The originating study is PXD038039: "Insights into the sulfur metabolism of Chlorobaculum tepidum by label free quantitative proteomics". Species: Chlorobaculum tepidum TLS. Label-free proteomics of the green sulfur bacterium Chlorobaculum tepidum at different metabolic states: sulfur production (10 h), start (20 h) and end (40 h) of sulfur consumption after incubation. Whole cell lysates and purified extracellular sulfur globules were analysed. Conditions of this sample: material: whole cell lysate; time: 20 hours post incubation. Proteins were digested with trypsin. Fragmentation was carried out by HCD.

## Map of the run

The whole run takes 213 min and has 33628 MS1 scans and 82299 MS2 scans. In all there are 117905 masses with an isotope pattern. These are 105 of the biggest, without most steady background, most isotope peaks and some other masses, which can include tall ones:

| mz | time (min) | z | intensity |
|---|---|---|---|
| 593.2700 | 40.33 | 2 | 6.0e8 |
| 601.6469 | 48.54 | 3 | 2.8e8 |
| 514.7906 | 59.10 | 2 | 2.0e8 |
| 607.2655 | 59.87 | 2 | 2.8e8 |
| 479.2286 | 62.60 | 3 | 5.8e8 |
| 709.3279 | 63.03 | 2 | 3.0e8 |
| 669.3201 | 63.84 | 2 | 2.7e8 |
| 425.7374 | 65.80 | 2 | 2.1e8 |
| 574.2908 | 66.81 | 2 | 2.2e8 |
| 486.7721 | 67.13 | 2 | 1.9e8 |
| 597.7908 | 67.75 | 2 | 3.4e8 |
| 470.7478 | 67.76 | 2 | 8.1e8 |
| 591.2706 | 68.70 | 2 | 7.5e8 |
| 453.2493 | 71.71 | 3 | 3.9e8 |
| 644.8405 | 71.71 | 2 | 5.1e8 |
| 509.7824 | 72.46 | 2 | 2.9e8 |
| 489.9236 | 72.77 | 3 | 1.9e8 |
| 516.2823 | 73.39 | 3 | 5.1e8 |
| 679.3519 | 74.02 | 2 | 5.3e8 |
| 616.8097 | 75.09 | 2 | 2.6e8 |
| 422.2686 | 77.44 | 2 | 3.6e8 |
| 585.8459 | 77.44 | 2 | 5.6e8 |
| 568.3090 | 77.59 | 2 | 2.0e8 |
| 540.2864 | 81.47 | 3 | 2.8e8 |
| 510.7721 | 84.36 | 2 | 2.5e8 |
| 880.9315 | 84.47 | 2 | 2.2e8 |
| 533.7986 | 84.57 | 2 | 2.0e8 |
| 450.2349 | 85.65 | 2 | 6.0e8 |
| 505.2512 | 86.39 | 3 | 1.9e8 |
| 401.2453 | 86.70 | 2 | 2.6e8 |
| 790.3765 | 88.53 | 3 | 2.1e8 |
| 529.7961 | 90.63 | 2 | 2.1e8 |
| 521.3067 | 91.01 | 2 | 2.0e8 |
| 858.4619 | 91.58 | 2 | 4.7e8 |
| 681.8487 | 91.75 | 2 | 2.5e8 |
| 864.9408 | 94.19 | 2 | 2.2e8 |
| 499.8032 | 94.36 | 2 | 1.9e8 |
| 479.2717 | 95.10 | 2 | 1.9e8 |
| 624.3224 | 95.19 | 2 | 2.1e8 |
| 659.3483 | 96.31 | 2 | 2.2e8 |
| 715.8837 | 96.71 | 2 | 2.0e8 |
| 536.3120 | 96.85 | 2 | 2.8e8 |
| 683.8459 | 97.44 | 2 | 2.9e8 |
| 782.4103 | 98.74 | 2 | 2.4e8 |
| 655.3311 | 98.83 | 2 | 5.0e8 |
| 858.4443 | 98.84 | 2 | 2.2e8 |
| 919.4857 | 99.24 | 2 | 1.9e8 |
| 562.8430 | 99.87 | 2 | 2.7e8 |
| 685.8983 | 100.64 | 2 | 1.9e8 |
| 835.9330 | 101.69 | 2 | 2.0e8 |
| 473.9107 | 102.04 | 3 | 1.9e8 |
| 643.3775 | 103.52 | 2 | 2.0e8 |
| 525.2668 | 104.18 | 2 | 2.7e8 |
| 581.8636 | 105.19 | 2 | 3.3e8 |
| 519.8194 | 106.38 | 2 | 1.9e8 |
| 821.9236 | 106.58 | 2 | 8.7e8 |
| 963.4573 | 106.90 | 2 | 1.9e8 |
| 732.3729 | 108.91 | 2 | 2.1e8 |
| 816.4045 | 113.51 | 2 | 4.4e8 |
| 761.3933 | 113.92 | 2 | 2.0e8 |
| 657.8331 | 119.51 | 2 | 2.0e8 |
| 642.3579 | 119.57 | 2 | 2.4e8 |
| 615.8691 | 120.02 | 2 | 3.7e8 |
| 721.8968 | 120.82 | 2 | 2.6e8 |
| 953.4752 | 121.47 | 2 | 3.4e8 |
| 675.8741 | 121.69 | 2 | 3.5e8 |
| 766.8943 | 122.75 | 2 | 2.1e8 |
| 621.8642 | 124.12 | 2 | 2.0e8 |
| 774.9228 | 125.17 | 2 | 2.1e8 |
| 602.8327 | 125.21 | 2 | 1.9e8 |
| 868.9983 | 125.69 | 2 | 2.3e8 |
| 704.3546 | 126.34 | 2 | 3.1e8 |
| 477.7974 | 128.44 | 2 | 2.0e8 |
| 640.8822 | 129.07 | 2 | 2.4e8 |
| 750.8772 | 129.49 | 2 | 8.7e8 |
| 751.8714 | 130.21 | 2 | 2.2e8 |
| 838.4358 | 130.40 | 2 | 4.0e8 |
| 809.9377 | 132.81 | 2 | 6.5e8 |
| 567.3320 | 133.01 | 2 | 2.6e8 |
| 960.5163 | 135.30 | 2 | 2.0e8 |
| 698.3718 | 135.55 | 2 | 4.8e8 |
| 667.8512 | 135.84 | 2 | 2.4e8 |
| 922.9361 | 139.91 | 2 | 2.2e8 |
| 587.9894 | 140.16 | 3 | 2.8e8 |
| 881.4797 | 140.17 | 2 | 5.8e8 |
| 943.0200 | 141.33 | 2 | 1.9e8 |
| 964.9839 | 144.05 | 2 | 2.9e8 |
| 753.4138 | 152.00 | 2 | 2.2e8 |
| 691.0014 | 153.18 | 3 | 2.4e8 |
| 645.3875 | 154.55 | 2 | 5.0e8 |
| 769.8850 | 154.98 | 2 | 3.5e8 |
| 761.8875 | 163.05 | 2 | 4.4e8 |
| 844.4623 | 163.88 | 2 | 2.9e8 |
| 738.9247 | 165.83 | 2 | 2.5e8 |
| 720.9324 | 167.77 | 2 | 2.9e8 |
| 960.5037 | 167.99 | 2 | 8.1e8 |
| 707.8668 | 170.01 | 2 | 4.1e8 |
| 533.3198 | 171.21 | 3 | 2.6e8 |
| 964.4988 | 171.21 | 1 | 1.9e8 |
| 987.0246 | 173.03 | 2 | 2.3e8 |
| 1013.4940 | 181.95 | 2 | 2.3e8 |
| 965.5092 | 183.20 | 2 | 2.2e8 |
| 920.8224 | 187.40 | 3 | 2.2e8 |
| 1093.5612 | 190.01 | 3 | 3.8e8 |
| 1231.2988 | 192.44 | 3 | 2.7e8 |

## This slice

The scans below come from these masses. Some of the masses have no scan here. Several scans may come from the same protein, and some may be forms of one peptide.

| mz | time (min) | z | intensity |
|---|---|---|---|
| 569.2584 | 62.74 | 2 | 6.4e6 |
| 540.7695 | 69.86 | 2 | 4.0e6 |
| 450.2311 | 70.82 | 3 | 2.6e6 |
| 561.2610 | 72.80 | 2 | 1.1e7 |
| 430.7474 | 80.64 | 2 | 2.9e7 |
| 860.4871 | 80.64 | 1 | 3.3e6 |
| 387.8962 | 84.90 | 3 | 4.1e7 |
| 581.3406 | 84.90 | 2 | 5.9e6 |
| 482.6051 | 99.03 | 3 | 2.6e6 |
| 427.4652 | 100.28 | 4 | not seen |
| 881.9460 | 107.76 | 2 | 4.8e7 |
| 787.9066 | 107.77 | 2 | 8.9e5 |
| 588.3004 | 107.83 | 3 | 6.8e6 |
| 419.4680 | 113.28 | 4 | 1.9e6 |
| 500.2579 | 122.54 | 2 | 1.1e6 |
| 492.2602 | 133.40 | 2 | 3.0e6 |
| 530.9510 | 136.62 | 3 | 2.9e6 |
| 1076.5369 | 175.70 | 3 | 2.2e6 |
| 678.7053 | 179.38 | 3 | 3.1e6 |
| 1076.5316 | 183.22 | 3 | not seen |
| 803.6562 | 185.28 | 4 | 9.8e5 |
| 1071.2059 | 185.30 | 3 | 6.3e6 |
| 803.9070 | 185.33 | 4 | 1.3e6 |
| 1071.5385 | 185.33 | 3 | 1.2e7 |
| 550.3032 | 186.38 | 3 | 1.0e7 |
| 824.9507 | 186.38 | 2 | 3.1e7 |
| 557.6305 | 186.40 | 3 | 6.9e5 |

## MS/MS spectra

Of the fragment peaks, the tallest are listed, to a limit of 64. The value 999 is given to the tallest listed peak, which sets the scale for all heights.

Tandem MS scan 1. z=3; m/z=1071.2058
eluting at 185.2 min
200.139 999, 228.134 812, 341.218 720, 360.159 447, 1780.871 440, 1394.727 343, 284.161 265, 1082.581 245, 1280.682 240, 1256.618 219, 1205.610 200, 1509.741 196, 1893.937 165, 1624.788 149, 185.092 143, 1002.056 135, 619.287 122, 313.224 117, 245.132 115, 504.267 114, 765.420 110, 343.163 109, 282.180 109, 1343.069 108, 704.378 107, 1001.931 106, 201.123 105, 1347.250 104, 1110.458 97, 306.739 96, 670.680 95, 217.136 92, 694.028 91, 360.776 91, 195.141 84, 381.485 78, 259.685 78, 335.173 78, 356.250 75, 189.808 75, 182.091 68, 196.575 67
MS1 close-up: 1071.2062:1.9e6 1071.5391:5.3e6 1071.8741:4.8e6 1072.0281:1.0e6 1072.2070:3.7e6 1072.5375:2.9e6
Fragment ions: {"504.27": "y4", "619.29": "y5 +D", "1082.58": "y9", "1280.68": "y11 +PT", "1394.73": "y12 +N", "1509.74": "y13 +D", "1624.79": "y14 +D", "1780.87": "y16 +GV", "1893.94": "y17 +L", "1256.62": "y23++", "228.13": "b2 +NL", "341.22": "b3 +I", "200.14": "a2", "313.22": "a3", "185.09": "internal PS", "217.14": "internal IM-CO", "245.13": "internal IM", "284.16": "internal PSV", "360.16": "internal IMD"}
Proposed peptides:
1. NLIMDIPSVMGFLGVDDNPTPLRPDEVEK, 0.90

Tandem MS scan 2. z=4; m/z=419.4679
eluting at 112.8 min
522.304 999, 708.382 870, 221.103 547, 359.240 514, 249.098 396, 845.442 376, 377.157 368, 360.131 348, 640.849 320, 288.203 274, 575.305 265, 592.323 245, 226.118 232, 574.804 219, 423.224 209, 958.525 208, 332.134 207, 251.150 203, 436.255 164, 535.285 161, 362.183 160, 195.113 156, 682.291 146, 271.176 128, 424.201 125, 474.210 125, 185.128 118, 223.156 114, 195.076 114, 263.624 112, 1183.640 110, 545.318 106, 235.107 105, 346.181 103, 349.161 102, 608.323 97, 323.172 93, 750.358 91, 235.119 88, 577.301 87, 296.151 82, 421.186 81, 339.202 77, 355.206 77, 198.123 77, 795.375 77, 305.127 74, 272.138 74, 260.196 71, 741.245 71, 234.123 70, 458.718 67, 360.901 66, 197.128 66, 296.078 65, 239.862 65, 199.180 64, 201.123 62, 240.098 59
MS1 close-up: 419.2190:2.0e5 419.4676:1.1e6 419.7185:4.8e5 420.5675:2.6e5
Fragment ions: {"288.20": "y2 +LR", "359.24": "y3 +A", "522.30": "y4 +Y", "708.38": "y5 +W", "845.44": "y6 +H", "423.22": "y6++", "958.53": "y7 +L", "1183.64": "y9 +PQ", "592.32": "y9++", "640.85": "y10++ +P", "271.18": "y2-NH3", "346.18": "y5-NH3++", "535.29": "y8-NH3++", "240.10": "b2-H2O", "377.16": "b3-H2O", "474.21": "b4-H2O", "185.13": "internal AL", "195.11": "internal PP", "198.12": "internal PQ-CO", "223.16": "internal LH-CO", "226.12": "internal PQ", "235.11": "internal YA", "235.12": "internal HP", "251.15": "internal LH", "323.17": "internal PPQ", "339.20": "internal PQL", "421.19": "internal WYA", "436.26": "internal PPQL"}
Proposed peptides:
1. EQHPPQLHWYALR, 0.99

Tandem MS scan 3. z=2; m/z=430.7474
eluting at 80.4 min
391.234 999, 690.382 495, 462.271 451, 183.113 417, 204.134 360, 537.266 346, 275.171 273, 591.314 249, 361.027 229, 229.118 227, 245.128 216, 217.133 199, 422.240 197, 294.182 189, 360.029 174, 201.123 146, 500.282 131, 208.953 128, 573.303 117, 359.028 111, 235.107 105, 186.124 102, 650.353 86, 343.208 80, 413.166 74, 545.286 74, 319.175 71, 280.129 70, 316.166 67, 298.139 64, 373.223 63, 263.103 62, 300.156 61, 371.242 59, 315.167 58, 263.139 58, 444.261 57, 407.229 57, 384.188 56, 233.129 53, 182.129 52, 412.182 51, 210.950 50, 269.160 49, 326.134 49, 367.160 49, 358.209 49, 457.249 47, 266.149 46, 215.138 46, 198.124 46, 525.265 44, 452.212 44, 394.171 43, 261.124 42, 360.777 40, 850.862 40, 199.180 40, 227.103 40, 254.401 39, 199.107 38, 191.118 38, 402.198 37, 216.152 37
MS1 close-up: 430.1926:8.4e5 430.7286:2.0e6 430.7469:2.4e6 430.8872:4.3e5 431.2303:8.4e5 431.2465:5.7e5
Fragment ions: {"294.18": "y2 +FK", "391.23": "y3 +P", "462.27": "y4 +A", "591.31": "y5 +E", "690.38": "y6 +V", "373.22": "y3-H2O", "444.26": "y4-H2O", "573.30": "y5-H2O", "280.13": "internal EAP-H2O", "298.14": "internal EAP", "300.16": "internal VEA", "316.17": "internal APF"}
Proposed peptides:
1. AVVEAPFK, 0.99

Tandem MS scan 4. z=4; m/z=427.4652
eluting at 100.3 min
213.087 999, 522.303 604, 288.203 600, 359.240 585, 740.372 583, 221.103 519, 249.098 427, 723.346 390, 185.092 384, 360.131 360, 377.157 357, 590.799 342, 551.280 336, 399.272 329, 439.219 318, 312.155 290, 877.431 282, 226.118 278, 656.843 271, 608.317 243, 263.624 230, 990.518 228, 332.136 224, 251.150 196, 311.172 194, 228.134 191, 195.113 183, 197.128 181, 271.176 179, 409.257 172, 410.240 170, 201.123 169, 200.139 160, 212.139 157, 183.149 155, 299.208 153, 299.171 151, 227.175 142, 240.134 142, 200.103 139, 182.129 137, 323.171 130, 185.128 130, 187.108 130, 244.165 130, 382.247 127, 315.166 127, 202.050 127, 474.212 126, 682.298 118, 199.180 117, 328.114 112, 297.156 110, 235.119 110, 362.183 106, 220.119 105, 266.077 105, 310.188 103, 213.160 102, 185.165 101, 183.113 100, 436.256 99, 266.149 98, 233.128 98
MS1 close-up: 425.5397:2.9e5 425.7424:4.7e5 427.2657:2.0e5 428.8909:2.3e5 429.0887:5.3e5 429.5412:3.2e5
Against scan 2, the neutral mass is about 31.99 Da heavier. Shared peaks include that scan's y2, y3 and y4. Moved by the same mass, divided by the ion's charge: that scan's y5 to 740.37, y6 to 877.43, y6++ to 439.22, y7 to 990.52, y9++ to 608.32.
Fragment ions: {"288.20": "y2 +LR", "359.24": "y3 +A", "522.30": "y4 +Y", "740.37": "y5 +W(+31.99)", "877.43": "y6 +H", "439.22": "y6++", "990.52": "y7 +L", "608.32": "y9++ +PQ", "656.84": "y10++ +P", "271.18": "y2-NH3", "723.35": "y5-NH3", "551.28": "y8-NH3++", "377.16": "b3-H2O", "474.21": "b4-H2O", "323.17": "internal PPQ", "436.26": "internal PPQL"}
Proposed peptides:
1. EQHPPQLHW(+31.99)YALR, 0.90

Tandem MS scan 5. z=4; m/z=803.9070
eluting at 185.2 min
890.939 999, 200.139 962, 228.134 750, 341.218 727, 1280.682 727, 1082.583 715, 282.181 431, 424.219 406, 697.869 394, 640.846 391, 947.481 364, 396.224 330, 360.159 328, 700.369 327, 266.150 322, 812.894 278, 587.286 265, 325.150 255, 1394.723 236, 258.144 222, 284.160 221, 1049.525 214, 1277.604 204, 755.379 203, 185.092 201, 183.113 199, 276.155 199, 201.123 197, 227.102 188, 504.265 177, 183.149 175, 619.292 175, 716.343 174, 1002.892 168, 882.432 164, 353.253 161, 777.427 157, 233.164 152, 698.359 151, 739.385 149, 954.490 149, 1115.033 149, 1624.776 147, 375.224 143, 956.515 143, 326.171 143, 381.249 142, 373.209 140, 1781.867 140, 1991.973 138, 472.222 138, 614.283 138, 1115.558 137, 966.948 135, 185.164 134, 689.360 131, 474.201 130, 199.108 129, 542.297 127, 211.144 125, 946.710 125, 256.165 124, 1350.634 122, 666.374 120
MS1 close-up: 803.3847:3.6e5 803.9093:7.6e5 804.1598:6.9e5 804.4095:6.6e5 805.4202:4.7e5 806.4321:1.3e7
Fragment ions: {"276.16": "y2 +EK", "375.22": "y3 +V", "504.27": "y4 +E", "619.29": "y5 +D", "716.34": "y6 +P", "1082.58": "y9 +PLR", "1280.68": "y11 +PT", "640.85": "y11++", "1394.72": "y12 +N", "697.87": "y12++", "755.38": "y13++ +D", "1624.78": "y14 +D", "812.89": "y14++", "890.94": "y16++ +GV", "947.48": "y17++ +L", "1049.53": "y19++ +GF", "228.13": "b2 +NL", "341.22": "b3 +I", "587.29": "b5 +MD", "700.37": "b6 +I", "258.14": "y2-H2O", "689.36": "y12-NH3++", "882.43": "y16-NH3++", "200.14": "a2", "183.15": "internal IP-CO", "185.09": "internal PS", "199.11": "internal PT", "211.14": "internal IP", "266.15": "internal PSV-H2O", "284.16": "internal PSV", "326.17": "internal DIP", "360.16": "internal IMD", "472.22": "internal PSVMG"}
Proposed peptides:
1. NLIMDIPSVMGFLGVDDNPTPLRPDEVEK picked at isotope +1, 0.99

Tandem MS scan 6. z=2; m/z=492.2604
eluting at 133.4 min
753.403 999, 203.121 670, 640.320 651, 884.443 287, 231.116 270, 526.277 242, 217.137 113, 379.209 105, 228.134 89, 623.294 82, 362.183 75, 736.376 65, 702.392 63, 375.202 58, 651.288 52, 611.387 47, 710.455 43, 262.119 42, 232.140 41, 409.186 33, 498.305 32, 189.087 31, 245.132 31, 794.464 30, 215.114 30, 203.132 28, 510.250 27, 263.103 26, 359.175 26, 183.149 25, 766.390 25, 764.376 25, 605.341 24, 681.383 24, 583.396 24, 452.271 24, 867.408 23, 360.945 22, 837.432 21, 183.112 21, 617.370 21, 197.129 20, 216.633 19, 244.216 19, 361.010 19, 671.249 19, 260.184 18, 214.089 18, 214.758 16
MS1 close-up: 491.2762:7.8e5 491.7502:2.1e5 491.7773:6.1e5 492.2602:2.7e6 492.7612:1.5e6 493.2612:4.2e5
Fragment ions: {"232.14": "y2 +GR", "379.21": "y3 +F", "526.28": "y4 +F", "640.32": "y5 +N", "753.40": "y6 +I", "884.44": "y7 +M", "231.12": "b2 +VM", "215.11": "y2-NH3", "362.18": "y3-NH3", "623.29": "y5-NH3", "736.38": "y6-NH3", "203.12": "a2", "217.14": "internal MI-CO", "228.13": "internal IN", "245.13": "internal MI", "262.12": "internal NF", "359.18": "internal MIN", "375.20": "internal INF", "409.19": "internal NFF"}
Proposed peptides:
1. VMINFFGR, 0.99

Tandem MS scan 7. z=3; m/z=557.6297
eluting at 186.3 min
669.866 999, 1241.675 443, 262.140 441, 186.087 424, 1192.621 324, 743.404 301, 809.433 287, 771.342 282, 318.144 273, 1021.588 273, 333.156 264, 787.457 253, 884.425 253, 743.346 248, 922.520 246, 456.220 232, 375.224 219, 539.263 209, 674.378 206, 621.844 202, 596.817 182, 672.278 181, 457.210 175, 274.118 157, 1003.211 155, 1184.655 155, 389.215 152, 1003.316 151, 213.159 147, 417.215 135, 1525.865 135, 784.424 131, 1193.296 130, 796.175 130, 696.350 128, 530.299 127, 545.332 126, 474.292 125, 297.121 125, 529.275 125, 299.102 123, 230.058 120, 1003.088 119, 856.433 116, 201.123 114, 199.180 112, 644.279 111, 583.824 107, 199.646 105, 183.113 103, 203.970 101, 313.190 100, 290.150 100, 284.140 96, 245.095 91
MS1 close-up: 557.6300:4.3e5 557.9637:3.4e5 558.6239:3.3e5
Fragment ions: {"262.14": "y2 +DK", "375.22": "y3 +L", "474.29": "y4 +V", "545.33": "y5 +A", "696.35": "y6 +E(+21.98)", "809.43": "y7 +I", "922.52": "y8 +L", "1021.59": "y9 +V", "1184.66": "y10 +Y", "1241.68": "y11 +G", "669.87": "y12++ +P", "743.40": "y13++ +F", "186.09": "b2 +NA", "333.16": "b3 +F", "583.82": "y10-H2O++", "213.16": "internal VL", "318.14": "internal PGY", "417.22": "internal PGYV", "530.30": "internal PGYVL"}
Proposed peptides:
1. NAFPGYVLIEAVLDK with a sodium ion in place of a proton (+21.982 Da); the site is not settled, 0.90

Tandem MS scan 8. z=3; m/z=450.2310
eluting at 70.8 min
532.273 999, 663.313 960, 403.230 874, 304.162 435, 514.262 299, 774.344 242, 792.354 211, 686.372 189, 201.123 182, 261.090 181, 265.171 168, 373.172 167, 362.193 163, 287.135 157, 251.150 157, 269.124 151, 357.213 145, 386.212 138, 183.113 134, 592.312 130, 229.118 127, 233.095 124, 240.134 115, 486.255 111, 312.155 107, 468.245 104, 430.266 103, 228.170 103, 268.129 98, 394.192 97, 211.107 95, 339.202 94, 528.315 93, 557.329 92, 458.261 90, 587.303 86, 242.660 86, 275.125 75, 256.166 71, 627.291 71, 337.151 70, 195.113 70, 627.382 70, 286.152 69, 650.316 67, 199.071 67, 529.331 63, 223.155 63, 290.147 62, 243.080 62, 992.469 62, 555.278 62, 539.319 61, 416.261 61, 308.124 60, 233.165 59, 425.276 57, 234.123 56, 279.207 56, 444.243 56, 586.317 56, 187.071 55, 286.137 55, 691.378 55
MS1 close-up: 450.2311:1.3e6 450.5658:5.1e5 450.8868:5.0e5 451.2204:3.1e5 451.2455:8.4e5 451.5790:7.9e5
Fragment ions: {"304.16": "y2 +ER", "403.23": "y3 +V", "532.27": "y4 +E", "663.31": "y5 +M", "792.35": "y6 +E", "992.47": "y8 +SI", "228.17": "b2 +VK", "357.21": "b3 +E", "444.24": "b4 +S", "557.33": "b5 +I", "686.37": "b6 +E", "286.15": "y2-H2O", "287.14": "y2-NH3", "514.26": "y4-H2O", "774.34": "y6-H2O", "339.20": "b3-H2O", "539.32": "b5-H2O", "529.33": "a5", "183.11": "internal SI-H2O", "201.12": "internal SI", "211.11": "internal EV-H2O", "229.12": "internal EV", "233.10": "internal EM-CO", "243.08": "internal EM-H2O", "261.09": "internal EM", "458.26": "internal KESI"}
Proposed peptides:
1. VKESIEMEVER, 0.99

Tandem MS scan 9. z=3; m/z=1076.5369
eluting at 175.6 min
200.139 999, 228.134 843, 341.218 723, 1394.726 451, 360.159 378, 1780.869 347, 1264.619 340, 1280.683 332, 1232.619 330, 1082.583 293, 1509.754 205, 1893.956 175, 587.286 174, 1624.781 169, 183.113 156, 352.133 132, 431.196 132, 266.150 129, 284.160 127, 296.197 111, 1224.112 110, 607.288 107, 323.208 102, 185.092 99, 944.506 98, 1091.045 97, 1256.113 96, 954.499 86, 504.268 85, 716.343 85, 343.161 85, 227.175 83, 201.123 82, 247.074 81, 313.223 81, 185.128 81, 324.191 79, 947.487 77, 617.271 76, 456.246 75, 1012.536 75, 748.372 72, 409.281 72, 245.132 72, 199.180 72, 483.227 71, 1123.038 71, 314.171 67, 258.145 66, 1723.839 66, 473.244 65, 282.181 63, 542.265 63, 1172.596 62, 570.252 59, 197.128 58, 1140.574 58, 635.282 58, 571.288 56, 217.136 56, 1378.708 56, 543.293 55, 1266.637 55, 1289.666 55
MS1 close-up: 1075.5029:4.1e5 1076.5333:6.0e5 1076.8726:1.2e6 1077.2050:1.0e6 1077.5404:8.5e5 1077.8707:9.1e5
Relative to scan 1, this peptide measures about 15.99 Da heavier. Recurring here: scan 1's y4, y9, y11, y12, y13, y14, y16 and y17. Shifted by that mass, divided by the ion's charge: scan 1's y23++ to 1264.62.
Fragment ions: {"504.27": "y4", "716.34": "y6 +PD", "1082.58": "y9 +PLR", "1280.68": "y11 +PT", "1394.73": "y12 +N", "1509.75": "y13 +D", "1624.78": "y14 +D", "1723.84": "y15 +V", "1780.87": "y16 +G", "1893.96": "y17 +L", "947.49": "y17++", "1123.04": "y20++ +M(+15.99)GF", "1264.62": "y23++ +PSV", "228.13": "b2 +NL", "341.22": "b3 +I", "587.29": "b5 +MD", "258.15": "y2-H2O", "1091.05": "y20-CH4SO++", "1232.62": "y23-CH4SO++", "1256.11": "y23-NH3++", "323.21": "b3-H2O", "324.19": "b3-NH3", "200.14": "a2", "313.22": "a3", "185.09": "internal PS", "199.18": "internal LI-CO", "217.14": "internal IM-CO", "227.18": "internal LI", "245.13": "internal IM", "247.07": "internal MD", "266.15": "internal PSV-H2O", "284.16": "internal PSV", "352.13": "internal M(+15.99)GF", "360.16": "internal IMD", "431.20": "internal PSVM(+15.99)", "473.24": "internal LIMD", "635.28": "internal PSVM(+15.99)GF"}
Proposed peptides:
1. NLIMDIPSVM(+15.99)GFLGVDDNPTPLRPDEVEK, 0.99

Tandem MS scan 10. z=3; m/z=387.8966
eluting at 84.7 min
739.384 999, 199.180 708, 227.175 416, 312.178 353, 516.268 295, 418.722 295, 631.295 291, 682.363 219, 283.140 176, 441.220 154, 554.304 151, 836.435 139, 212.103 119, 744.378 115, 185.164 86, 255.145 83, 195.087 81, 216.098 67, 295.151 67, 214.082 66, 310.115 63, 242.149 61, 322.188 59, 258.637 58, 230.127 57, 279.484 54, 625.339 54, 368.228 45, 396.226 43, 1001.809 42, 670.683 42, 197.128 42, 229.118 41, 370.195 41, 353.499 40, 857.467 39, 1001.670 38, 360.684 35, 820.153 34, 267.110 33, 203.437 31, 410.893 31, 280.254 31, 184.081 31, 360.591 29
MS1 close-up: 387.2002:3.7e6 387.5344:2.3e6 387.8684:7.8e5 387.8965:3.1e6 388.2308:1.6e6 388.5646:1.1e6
Fragment ions: {"312.18": "y2 +HR", "441.22": "y3 +E", "554.30": "y4 +I", "625.34": "y5 +A", "682.36": "y6 +G", "739.38": "y7 +G", "370.20": "y7++", "836.44": "y8 +P", "418.72": "y8++", "279.48": "y8+++", "227.18": "b2 +IL", "295.15": "y2-NH3", "199.18": "a2", "197.13": "internal VP", "212.10": "internal PGG", "242.15": "internal GAI", "267.11": "internal EH", "283.14": "internal PGGA", "396.23": "internal PGGAI"}
Proposed peptides:
1. ILVPGGAIEHR, 0.99

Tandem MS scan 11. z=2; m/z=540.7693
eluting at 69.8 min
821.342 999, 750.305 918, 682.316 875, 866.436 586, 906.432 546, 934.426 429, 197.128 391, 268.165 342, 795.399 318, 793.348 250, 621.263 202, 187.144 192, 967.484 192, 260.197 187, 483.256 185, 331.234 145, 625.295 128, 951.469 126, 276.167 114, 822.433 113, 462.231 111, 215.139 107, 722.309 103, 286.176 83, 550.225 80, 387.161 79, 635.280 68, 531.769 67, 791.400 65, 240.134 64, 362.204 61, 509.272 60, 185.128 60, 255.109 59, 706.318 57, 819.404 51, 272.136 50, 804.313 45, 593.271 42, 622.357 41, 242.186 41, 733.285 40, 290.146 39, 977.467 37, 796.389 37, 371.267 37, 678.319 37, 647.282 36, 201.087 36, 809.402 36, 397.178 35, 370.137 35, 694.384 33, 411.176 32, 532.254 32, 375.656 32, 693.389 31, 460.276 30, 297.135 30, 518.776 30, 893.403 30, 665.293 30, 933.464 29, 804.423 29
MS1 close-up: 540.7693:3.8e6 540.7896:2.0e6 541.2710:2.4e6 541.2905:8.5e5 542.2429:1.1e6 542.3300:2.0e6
Fragment ions: {"260.20": "y2 +LK", "331.23": "y3 +A", "822.43": "y8", "387.16": "b5", "550.23": "b6 +Y", "750.31": "b8 +EA", "821.34": "b9 +A", "934.43": "b10 +L", "242.19": "y2-H2O", "804.42": "y8-H2O", "370.14": "b5-NH3", "733.29": "b8-NH3", "804.31": "b9-NH3", "722.31": "a8", "793.35": "a9", "906.43": "a10", "531.77": "p-H2O++", "532.25": "p-NH3++"}
Proposed peptides:
1. GNSGAYEAALK, 0.95

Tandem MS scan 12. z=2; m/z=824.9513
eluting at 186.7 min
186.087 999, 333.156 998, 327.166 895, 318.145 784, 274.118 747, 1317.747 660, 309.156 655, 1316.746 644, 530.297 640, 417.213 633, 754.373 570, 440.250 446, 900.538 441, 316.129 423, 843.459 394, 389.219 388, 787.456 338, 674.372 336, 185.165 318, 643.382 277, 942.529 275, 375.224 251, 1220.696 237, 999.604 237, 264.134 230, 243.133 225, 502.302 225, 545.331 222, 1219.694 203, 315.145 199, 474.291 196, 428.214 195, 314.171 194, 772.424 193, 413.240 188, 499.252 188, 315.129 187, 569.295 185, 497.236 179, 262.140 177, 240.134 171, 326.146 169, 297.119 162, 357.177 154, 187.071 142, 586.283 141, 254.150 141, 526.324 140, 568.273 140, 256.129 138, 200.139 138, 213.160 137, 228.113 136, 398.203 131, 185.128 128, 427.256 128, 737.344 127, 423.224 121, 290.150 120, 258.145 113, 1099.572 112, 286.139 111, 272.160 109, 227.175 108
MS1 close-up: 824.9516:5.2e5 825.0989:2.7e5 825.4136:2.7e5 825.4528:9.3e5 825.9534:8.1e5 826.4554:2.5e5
Relative to scan 7, the neutral mass is about 21.98 Da lighter. Recurring here: scan 7's b2, b3, y2, y3, y4 and y5. Moved by the same mass: that scan's y6 to 674.37, y7 to 787.46, y8 to 900.54, y9 to 999.60, y11 to 1219.69.
Fragment ions: {"262.14": "y2 +DK", "375.22": "y3 +L", "474.29": "y4 +V", "545.33": "y5 +A", "674.37": "y6 +E", "787.46": "y7 +I", "900.54": "y8 +L", "999.60": "y9 +V", "1219.69": "y11 +GY", "1316.75": "y12 +P", "186.09": "b2 +NA", "333.16": "b3 +F", "315.15": "b3-H2O", "316.13": "b3-NH3", "314.17": "internal IEA", "318.15": "internal PGY", "413.24": "internal IEAV", "417.21": "internal PGYV", "427.26": "internal LIEA", "530.30": "internal PGYVL", "643.38": "internal PGYVLI", "1220.70": "y11 isotope", "1317.75": "y12 isotope"}
Proposed peptides:
1. NAFPGYVLIEAVLDK, 0.99

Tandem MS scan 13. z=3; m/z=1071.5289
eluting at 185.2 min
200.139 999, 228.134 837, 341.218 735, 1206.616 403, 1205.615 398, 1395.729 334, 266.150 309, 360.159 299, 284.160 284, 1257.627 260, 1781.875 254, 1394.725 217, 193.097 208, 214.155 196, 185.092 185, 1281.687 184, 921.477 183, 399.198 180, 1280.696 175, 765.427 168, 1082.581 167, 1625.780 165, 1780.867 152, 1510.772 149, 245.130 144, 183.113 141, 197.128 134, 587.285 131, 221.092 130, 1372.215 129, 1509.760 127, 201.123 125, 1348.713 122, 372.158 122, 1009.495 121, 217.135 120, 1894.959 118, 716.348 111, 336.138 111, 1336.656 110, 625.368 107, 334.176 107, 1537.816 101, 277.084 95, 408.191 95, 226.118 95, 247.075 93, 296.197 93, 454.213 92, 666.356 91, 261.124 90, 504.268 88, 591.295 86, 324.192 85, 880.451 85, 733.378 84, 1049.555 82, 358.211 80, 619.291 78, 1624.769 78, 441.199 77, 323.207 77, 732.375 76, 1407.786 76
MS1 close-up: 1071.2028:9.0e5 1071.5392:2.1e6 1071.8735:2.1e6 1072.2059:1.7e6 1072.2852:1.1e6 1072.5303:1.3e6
Fragment ions: {"504.27": "y4", "619.29": "y5 +D", "716.35": "y6 +P", "1082.58": "y9 +PLR", "1280.70": "y11 +PT", "1394.73": "y12 +N", "1509.76": "y13 +D", "1624.77": "y14 +D", "1780.87": "y16 +GV", "228.13": "b2 +NL", "341.22": "b3 +I", "587.29": "b5 +MD", "323.21": "b3-H2O", "324.19": "b3-NH3", "200.14": "a2", "266.15": "internal PSV-H2O", "284.16": "internal PSV", "336.14": "internal MGF", "360.16": "internal IMD", "441.20": "internal PDEV", "1395.73": "y12 isotope", "1510.77": "y13 isotope", "1625.78": "y14 isotope", "1781.88": "y16 isotope"}
Proposed peptides:
1. NLIMDIPSVMGFLGVDDNPTPLRPDEVEK picked at isotope +1, 0.20
2. NLIMDIPSVMGFLGVDDN(+0.98)PTPLRPDEVEK, 0.05
3. anything else, 0.75
A deamidated peptide is hard to tell from a heavier isotope of the unmodified one.

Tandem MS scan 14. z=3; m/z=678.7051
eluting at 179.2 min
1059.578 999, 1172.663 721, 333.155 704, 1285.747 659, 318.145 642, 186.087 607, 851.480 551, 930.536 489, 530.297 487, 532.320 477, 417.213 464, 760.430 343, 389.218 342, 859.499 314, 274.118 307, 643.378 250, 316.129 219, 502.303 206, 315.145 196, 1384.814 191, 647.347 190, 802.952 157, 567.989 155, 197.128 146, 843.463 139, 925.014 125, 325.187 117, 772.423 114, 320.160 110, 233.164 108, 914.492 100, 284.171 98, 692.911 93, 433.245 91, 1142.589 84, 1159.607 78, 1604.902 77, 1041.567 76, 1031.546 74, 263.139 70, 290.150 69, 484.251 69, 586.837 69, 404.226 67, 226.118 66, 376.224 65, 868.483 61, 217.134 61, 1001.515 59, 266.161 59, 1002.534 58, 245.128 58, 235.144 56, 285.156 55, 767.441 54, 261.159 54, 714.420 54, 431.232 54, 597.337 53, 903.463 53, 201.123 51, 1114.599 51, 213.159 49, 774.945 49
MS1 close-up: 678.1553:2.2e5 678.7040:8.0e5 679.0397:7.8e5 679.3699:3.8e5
Relative to scan 12, this peptide measures about 385.21 Da heavier. Shared peaks include that scan's b2 and b3. Moved by the same mass: scan 12's y2 to 647.35 (y5 here), y3 to 760.43 (y6 here), y4 to 859.50 (y7 here), y5 to 930.54 (y8 here), y6 to 1059.58 (y9 here).
Fragment ions: {"404.23": "y3 +QTR", "532.32": "y4 +K", "647.35": "y5 +D", "760.43": "y6 +L", "859.50": "y7 +V", "930.54": "y8 +A", "1059.58": "y9 +E", "530.30": "y9++", "1172.66": "y10 +I", "586.84": "y10++", "1285.75": "y11 +L", "643.38": "y11++", "1384.81": "y12 +V", "692.91": "y12++", "1604.90": "y14 +GY", "802.95": "y14++", "851.48": "y15++ +P", "567.99": "y15+++", "925.01": "y16++ +F", "186.09": "b2 +NA", "333.16": "b3 +F", "1041.57": "y9-H2O", "315.15": "b3-H2O", "316.13": "b3-NH3", "213.16": "internal VL", "217.13": "internal FP-CO", "235.14": "internal YV-CO", "245.13": "internal FP", "263.14": "internal YV", "318.15": "internal PGY", "320.16": "internal GYV", "376.22": "internal YVL", "417.21": "internal PGYV", "433.25": "internal GYVL"}
Proposed peptides:
1. NAFPGYVLIEAVLDKQTR, 0.99

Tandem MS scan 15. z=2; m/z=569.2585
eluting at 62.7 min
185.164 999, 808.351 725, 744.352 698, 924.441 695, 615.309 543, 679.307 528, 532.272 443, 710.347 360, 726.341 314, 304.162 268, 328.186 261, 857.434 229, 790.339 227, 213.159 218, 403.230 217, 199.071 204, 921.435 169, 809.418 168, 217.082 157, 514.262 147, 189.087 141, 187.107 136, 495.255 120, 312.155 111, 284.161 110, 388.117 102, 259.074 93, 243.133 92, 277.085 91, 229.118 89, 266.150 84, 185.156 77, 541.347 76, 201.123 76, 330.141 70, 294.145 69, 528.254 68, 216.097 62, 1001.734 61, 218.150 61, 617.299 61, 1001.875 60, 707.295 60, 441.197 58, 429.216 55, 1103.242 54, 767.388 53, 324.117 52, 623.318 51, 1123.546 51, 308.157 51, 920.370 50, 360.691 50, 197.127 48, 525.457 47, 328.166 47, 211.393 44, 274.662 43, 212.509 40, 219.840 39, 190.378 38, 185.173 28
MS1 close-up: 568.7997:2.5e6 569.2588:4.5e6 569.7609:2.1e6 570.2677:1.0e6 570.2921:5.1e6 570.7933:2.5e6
Relative to scan 8, this peptide measures about 211.17 Da lighter. The peaks in common include scan 8's y2, y3 and y4.
Fragment ions: {"304.16": "y2 +ER", "403.23": "y3 +V", "532.27": "y4 +E", "679.31": "y5 +M(+15.99)", "808.35": "y6 +E", "921.44": "y7 +I", "217.08": "b2 +ES", "514.26": "y4-H2O", "615.31": "y5-CH4SO", "744.35": "y6-CH4SO", "790.34": "y6-H2O", "857.43": "y7-CH4SO", "199.07": "b2-H2O", "312.16": "b3-H2O", "441.20": "b4-H2O", "189.09": "a2"}
Proposed peptides:
1. ESIEM(+15.99)EVER, 0.99
Probable second peptide in the scan: VIDVSQNYAK [z=2] - b2 213.16, y2 218.15, b3 328.19, y4 495.26, y5 623.32, y6 710.35, y7 809.42, y8 924.44

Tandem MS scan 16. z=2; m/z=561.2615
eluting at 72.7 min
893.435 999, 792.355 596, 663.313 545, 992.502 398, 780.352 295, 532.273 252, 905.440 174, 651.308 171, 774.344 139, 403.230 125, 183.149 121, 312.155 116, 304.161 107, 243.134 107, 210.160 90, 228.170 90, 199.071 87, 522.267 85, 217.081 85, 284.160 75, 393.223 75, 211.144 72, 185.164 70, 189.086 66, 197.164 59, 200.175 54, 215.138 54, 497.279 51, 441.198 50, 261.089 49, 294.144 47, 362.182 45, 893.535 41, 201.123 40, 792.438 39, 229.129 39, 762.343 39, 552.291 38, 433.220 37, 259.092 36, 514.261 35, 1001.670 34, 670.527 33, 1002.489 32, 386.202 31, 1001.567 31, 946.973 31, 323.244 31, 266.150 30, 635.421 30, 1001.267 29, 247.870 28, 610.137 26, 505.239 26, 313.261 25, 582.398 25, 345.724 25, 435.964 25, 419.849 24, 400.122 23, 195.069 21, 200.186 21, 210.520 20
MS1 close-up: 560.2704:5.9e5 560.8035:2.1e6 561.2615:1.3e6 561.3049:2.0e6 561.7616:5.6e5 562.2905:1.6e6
Compared with scan 15, this peptide measures about 15.99 Da lighter. Shared peaks include scan 15's b2, y2, y3 and y4. Shifted by that mass: that scan's y5 to 663.31, y6 to 792.36, y7 to 905.44.
Fragment ions: {"304.16": "y2 +ER", "403.23": "y3 +V", "532.27": "y4 +E", "663.31": "y5 +M", "792.36": "y6 +E", "905.44": "y7 +I", "217.08": "b2 +ES", "386.20": "y3-NH3", "514.26": "y4-H2O", "774.34": "y6-H2O", "199.07": "b2-H2O", "312.16": "b3-H2O", "441.20": "b4-H2O", "189.09": "a2"}
Proposed peptides:
1. ESIEMEVER, 0.99

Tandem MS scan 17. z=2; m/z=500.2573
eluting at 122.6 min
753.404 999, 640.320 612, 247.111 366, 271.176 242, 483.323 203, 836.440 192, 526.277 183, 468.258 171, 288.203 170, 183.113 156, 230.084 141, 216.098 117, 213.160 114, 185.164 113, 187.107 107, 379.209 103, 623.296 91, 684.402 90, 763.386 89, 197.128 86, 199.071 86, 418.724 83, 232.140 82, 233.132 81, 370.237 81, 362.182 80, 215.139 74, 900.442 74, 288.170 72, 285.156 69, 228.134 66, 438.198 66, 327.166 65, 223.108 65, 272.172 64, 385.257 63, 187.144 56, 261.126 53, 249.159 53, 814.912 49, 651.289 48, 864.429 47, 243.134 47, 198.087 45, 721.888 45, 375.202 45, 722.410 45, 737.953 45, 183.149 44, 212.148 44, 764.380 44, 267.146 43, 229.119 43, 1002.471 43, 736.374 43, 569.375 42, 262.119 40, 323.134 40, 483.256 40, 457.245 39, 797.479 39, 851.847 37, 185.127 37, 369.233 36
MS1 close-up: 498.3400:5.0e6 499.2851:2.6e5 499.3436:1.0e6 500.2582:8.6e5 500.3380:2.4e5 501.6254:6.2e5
Compared with scan 6, this peptide measures about 15.99 Da heavier. The peaks in common include scan 6's y2, y3, y4, y5 and y6. Moved by the same mass: scan 6's b2 to 247.11, y7 to 900.44.
Fragment ions: {"232.14": "y2 +GR", "379.21": "y3 +F", "526.28": "y4 +F", "640.32": "y5 +N", "753.40": "y6 +I", "900.44": "y7 +M(+15.99)", "247.11": "b2 +VM(+15.99)", "362.18": "y3-NH3", "623.30": "y5-NH3", "736.37": "y6-NH3", "836.44": "y7-CH4SO", "183.11": "b2-CH4SO", "468.26": "p-CH4SO++", "375.20": "internal INF"}
Proposed peptides:
1. VM(+15.99)INFFGR, 0.99

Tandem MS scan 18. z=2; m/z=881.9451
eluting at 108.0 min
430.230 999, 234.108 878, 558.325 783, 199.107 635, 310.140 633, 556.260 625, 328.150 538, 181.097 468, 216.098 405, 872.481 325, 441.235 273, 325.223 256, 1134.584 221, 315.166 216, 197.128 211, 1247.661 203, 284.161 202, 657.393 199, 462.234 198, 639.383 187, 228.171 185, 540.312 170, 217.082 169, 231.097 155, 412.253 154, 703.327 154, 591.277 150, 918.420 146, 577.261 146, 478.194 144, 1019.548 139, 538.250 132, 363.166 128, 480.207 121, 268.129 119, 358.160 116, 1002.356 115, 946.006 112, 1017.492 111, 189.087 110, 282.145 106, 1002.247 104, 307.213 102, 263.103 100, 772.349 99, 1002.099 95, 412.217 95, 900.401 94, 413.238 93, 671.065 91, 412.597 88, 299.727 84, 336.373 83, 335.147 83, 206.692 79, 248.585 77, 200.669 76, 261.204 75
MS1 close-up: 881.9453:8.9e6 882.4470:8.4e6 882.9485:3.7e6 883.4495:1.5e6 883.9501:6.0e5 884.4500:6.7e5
Fragment ions: {"234.11": "y2 +SQ", "430.23": "y4 +PV", "558.33": "y5 +K", "657.39": "y6 +V", "872.48": "y8 +SQ", "1019.55": "y9 +F", "1134.58": "y10 +D", "1247.66": "y11 +L", "189.09": "b2 +ST", "216.10": "y2-H2O", "217.08": "y2-NH3", "315.17": "y3-H2O", "412.22": "y4-H2O", "540.31": "y5-H2O", "639.38": "y6-H2O", "268.13": "b3-H2O", "181.10": "internal TP-H2O", "197.13": "internal PV", "199.11": "internal TP", "228.17": "internal VK", "231.10": "internal TE", "263.10": "internal DF", "284.16": "internal PVS", "310.14": "internal PTE-H2O", "325.22": "internal VKP", "328.15": "internal PTE", "358.16": "internal ELD", "363.17": "internal FSQ", "412.25": "internal KPVS", "441.24": "internal PTEL", "462.23": "internal FSQV", "478.19": "internal DFSQ", "556.26": "internal PTELD", "703.33": "internal PTELDF"}
Proposed peptides:
1. STPTELDFSQVKPVSQ, 0.99

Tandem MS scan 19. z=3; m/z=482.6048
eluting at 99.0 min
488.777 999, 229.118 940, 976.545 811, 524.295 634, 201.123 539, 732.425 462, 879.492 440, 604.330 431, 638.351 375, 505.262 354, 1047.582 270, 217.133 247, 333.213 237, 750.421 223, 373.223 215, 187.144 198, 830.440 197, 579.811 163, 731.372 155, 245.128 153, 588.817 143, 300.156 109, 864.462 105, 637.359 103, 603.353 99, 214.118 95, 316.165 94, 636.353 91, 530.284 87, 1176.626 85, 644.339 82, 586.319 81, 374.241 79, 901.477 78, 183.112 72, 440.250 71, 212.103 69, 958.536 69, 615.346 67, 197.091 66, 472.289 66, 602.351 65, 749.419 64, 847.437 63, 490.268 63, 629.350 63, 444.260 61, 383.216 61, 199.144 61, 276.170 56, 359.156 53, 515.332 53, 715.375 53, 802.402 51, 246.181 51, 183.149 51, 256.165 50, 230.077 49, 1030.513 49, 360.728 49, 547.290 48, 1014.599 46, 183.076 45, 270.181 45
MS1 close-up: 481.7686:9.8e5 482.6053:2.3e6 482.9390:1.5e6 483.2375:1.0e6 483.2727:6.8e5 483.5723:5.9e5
Compared with scan 3, this peptide measures about 585.31 Da heavier. Moved by the same mass: that scan's y2 to 879.49 (y8 here), y3 to 976.55 (y9 here), y4 to 1047.58 (y10 here), y5 to 1176.63 (y11 here).
Fragment ions: {"246.18": "y2 +VK", "333.21": "y3 +S", "505.26": "y5 +GD", "604.33": "y6 +V", "732.43": "y7 +K", "879.49": "y8 +F", "440.25": "y8++", "976.55": "y9 +P", "488.78": "y9++", "1047.58": "y10 +A", "524.30": "y10++", "1176.63": "y11 +E", "588.82": "y11++", "638.35": "y12++ +V", "270.18": "b3 +AVV", "586.32": "y6-H2O", "958.54": "y9-H2O", "579.81": "y11-H2O++", "629.35": "y12-H2O++", "199.14": "internal VV", "201.12": "internal VE-CO", "217.13": "internal PF-CO", "229.12": "internal VE", "245.13": "internal PF", "276.17": "internal FK", "300.16": "internal VEA", "316.17": "internal APF", "359.16": "internal VGDS", "373.22": "internal PFK", "444.26": "internal APFK", "472.29": "internal PFKV", "644.34": "internal PFKVGD"}
Proposed peptides:
1. AVVEAPFKVGDSVK, 0.99

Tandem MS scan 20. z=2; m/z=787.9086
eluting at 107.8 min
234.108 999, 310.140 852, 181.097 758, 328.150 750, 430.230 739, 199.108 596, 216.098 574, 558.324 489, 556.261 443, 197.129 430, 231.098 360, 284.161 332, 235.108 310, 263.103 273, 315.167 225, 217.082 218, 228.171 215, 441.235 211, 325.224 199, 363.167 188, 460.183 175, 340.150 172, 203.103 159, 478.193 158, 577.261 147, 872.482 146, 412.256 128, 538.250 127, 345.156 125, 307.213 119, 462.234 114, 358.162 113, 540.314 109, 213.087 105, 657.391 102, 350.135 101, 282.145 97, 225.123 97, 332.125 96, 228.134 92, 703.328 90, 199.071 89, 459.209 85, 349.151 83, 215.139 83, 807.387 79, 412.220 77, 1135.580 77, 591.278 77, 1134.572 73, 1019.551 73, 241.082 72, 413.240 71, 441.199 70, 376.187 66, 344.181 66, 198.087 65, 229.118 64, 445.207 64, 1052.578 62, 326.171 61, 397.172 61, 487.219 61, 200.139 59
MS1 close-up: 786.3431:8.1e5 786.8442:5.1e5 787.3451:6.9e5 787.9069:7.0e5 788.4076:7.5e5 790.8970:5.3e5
Relative to scan 18, this peptide measures about 188.07 Da lighter. The two peak together, so the shorter may have broken off the longer in the ion source. The peaks in common include that scan's y2, y4, y5, y6, y8, y9 and y10.
Fragment ions: {"234.11": "y2 +SQ", "430.23": "y4 +PV", "558.32": "y5 +K", "657.39": "y6 +V", "872.48": "y8 +SQ", "1019.55": "y9 +F", "1134.57": "y10 +D", "199.11": "b2 +PT", "328.15": "b3 +E", "441.24": "b4 +L", "556.26": "b5 +D", "703.33": "b6 +F", "216.10": "y2-H2O", "217.08": "y2-NH3", "315.17": "y3-H2O", "412.22": "y4-H2O", "540.31": "y5-H2O", "181.10": "b2-H2O", "310.14": "b3-H2O", "538.25": "b5-H2O", "413.24": "a4", "197.13": "internal PV", "200.14": "internal QV-CO", "203.10": "internal TE-CO", "213.09": "internal TE-H2O", "228.13": "internal QV", "228.17": "internal VK", "229.12": "internal LD", "231.10": "internal TE", "235.11": "internal FS", "263.10": "internal DF", "284.16": "internal PVS", "325.22": "internal VKP", "326.17": "internal TEL-H2O", "332.13": "internal DFS-H2O", "340.15": "internal ELD-H2O", "344.18": "internal TEL", "345.16": "internal FSQ-H2O", "350.14": "internal DFS", "358.16": "internal ELD", "363.17": "internal FSQ", "376.19": "internal LDF", "412.26": "internal KPVS", "459.21": "internal TELD", "462.23": "internal FSQV", "478.19": "internal DFSQ", "1135.58": "y10 isotope"}
Proposed peptides:
1. PTELDFSQVKPVSQ, 0.99

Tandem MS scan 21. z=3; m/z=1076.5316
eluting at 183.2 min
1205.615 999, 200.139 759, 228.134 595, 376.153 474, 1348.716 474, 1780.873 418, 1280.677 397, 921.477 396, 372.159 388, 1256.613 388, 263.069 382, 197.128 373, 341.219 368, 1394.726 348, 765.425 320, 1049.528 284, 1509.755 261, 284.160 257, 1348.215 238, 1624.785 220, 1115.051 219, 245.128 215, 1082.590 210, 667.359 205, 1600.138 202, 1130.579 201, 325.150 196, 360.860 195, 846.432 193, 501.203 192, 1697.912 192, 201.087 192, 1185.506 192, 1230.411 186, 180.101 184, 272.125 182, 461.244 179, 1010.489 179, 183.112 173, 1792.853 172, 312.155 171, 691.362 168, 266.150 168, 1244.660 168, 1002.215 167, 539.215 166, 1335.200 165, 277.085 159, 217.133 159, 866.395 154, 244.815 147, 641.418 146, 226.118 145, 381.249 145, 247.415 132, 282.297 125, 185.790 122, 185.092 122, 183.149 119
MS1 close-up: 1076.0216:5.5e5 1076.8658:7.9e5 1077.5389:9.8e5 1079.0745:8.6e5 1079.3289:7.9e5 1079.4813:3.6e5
The same precursor as scan 9, but 8 min later. A modification may sit on another residue here, which would move the fragments between the two sites. The peaks in common include scan 9's b2, b3, y9, y11, y12, y13, y14 and y16.
Fragment ions: {"1082.59": "y9", "1280.68": "y11 +PT", "1394.73": "y12 +N", "1509.76": "y13 +D", "1624.79": "y14 +D", "1780.87": "y16 +GV", "1049.53": "y19++ +GFL", "1115.05": "y20++ +M", "228.13": "b2 +NL", "341.22": "b3 +I", "200.14": "a2", "266.15": "internal PSV-H2O", "272.13": "internal GVD", "284.16": "internal PSV", "376.15": "internal IM(+15.99)D"}
Proposed peptides:
1. NLIM(+15.99)DIPSVMGFLGVDDNPTPLRPDEVEK, 0.90

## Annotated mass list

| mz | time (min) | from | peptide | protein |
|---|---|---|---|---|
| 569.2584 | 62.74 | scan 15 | ESIEM(+15.99)EVER | nusG |
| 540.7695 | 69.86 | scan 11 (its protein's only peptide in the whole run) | GNSGAYEAALK | hupL (rests on one peptide) |
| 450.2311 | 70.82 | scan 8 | VKESIEMEVER | nusG |
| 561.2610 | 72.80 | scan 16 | ESIEMEVER | nusG |
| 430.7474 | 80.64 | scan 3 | AVVEAPFK | nusG |
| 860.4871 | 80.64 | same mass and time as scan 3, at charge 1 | AVVEAPFK | nusG |
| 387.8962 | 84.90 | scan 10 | ILVPGGAIEHR | nusG |
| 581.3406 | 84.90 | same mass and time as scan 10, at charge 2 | ILVPGGAIEHR | nusG |
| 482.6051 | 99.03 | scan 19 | AVVEAPFKVGDSVK | nusG |
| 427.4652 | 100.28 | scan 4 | EQHPPQLHW(+31.99)YALR | nusG |
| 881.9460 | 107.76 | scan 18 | STPTELDFSQVKPVSQ | nusG |
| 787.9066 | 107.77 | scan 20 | PTELDFSQVKPVSQ | nusG |
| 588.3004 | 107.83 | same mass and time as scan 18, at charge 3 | STPTELDFSQVKPVSQ | nusG |
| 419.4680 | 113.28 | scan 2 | EQHPPQLHWYALR | nusG |
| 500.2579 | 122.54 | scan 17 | VM(+15.99)INFFGR | nusG |
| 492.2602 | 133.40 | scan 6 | VMINFFGR | nusG |
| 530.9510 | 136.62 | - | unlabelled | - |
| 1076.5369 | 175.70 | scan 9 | NLIMDIPSVM(+15.99)GFLGVDDNPTPLRPDEVEK | nusG |
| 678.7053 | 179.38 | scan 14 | NAFPGYVLIEAVLDKQTR | nusG |
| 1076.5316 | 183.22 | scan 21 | NLIM(+15.99)DIPSVMGFLGVDDNPTPLRPDEVEK | nusG |
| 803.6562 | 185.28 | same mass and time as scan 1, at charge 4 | NLIMDIPSVMGFLGVDDNPTPLRPDEVEK | nusG |
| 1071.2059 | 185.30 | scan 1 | NLIMDIPSVMGFLGVDDNPTPLRPDEVEK | nusG |
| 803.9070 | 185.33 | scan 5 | NLIMDIPSVMGFLGVDDNPTPLRPDEVEK picked at isotope +1 | nusG |
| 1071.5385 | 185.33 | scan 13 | NLIMDIPSVMGFLGVDDNPTPLRPDEVEK picked at isotope +1 (only a guess) | nusG, if the peptide is right |
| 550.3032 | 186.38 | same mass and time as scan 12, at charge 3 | NAFPGYVLIEAVLDK | nusG |
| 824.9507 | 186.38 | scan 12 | NAFPGYVLIEAVLDK | nusG |
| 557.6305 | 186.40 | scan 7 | NAFPGYVLIEAVLDK + a sodium ion in place of a proton (+21.982 Da) (site open) | nusG |

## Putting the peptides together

- Scans 1, 2, 3, 4, 5, 6, 7, 8, 9, 10, 12, 14, 15, 16, 17, 18, 19, 20 and 21: 12 peptides of Transcription termination/antitermination protein NusG (nusG, Q8KG20). These scans cover residues 10-22, 31-41, 72-143 and 168-191 of its 191 residues. Scan 13 may belong here too.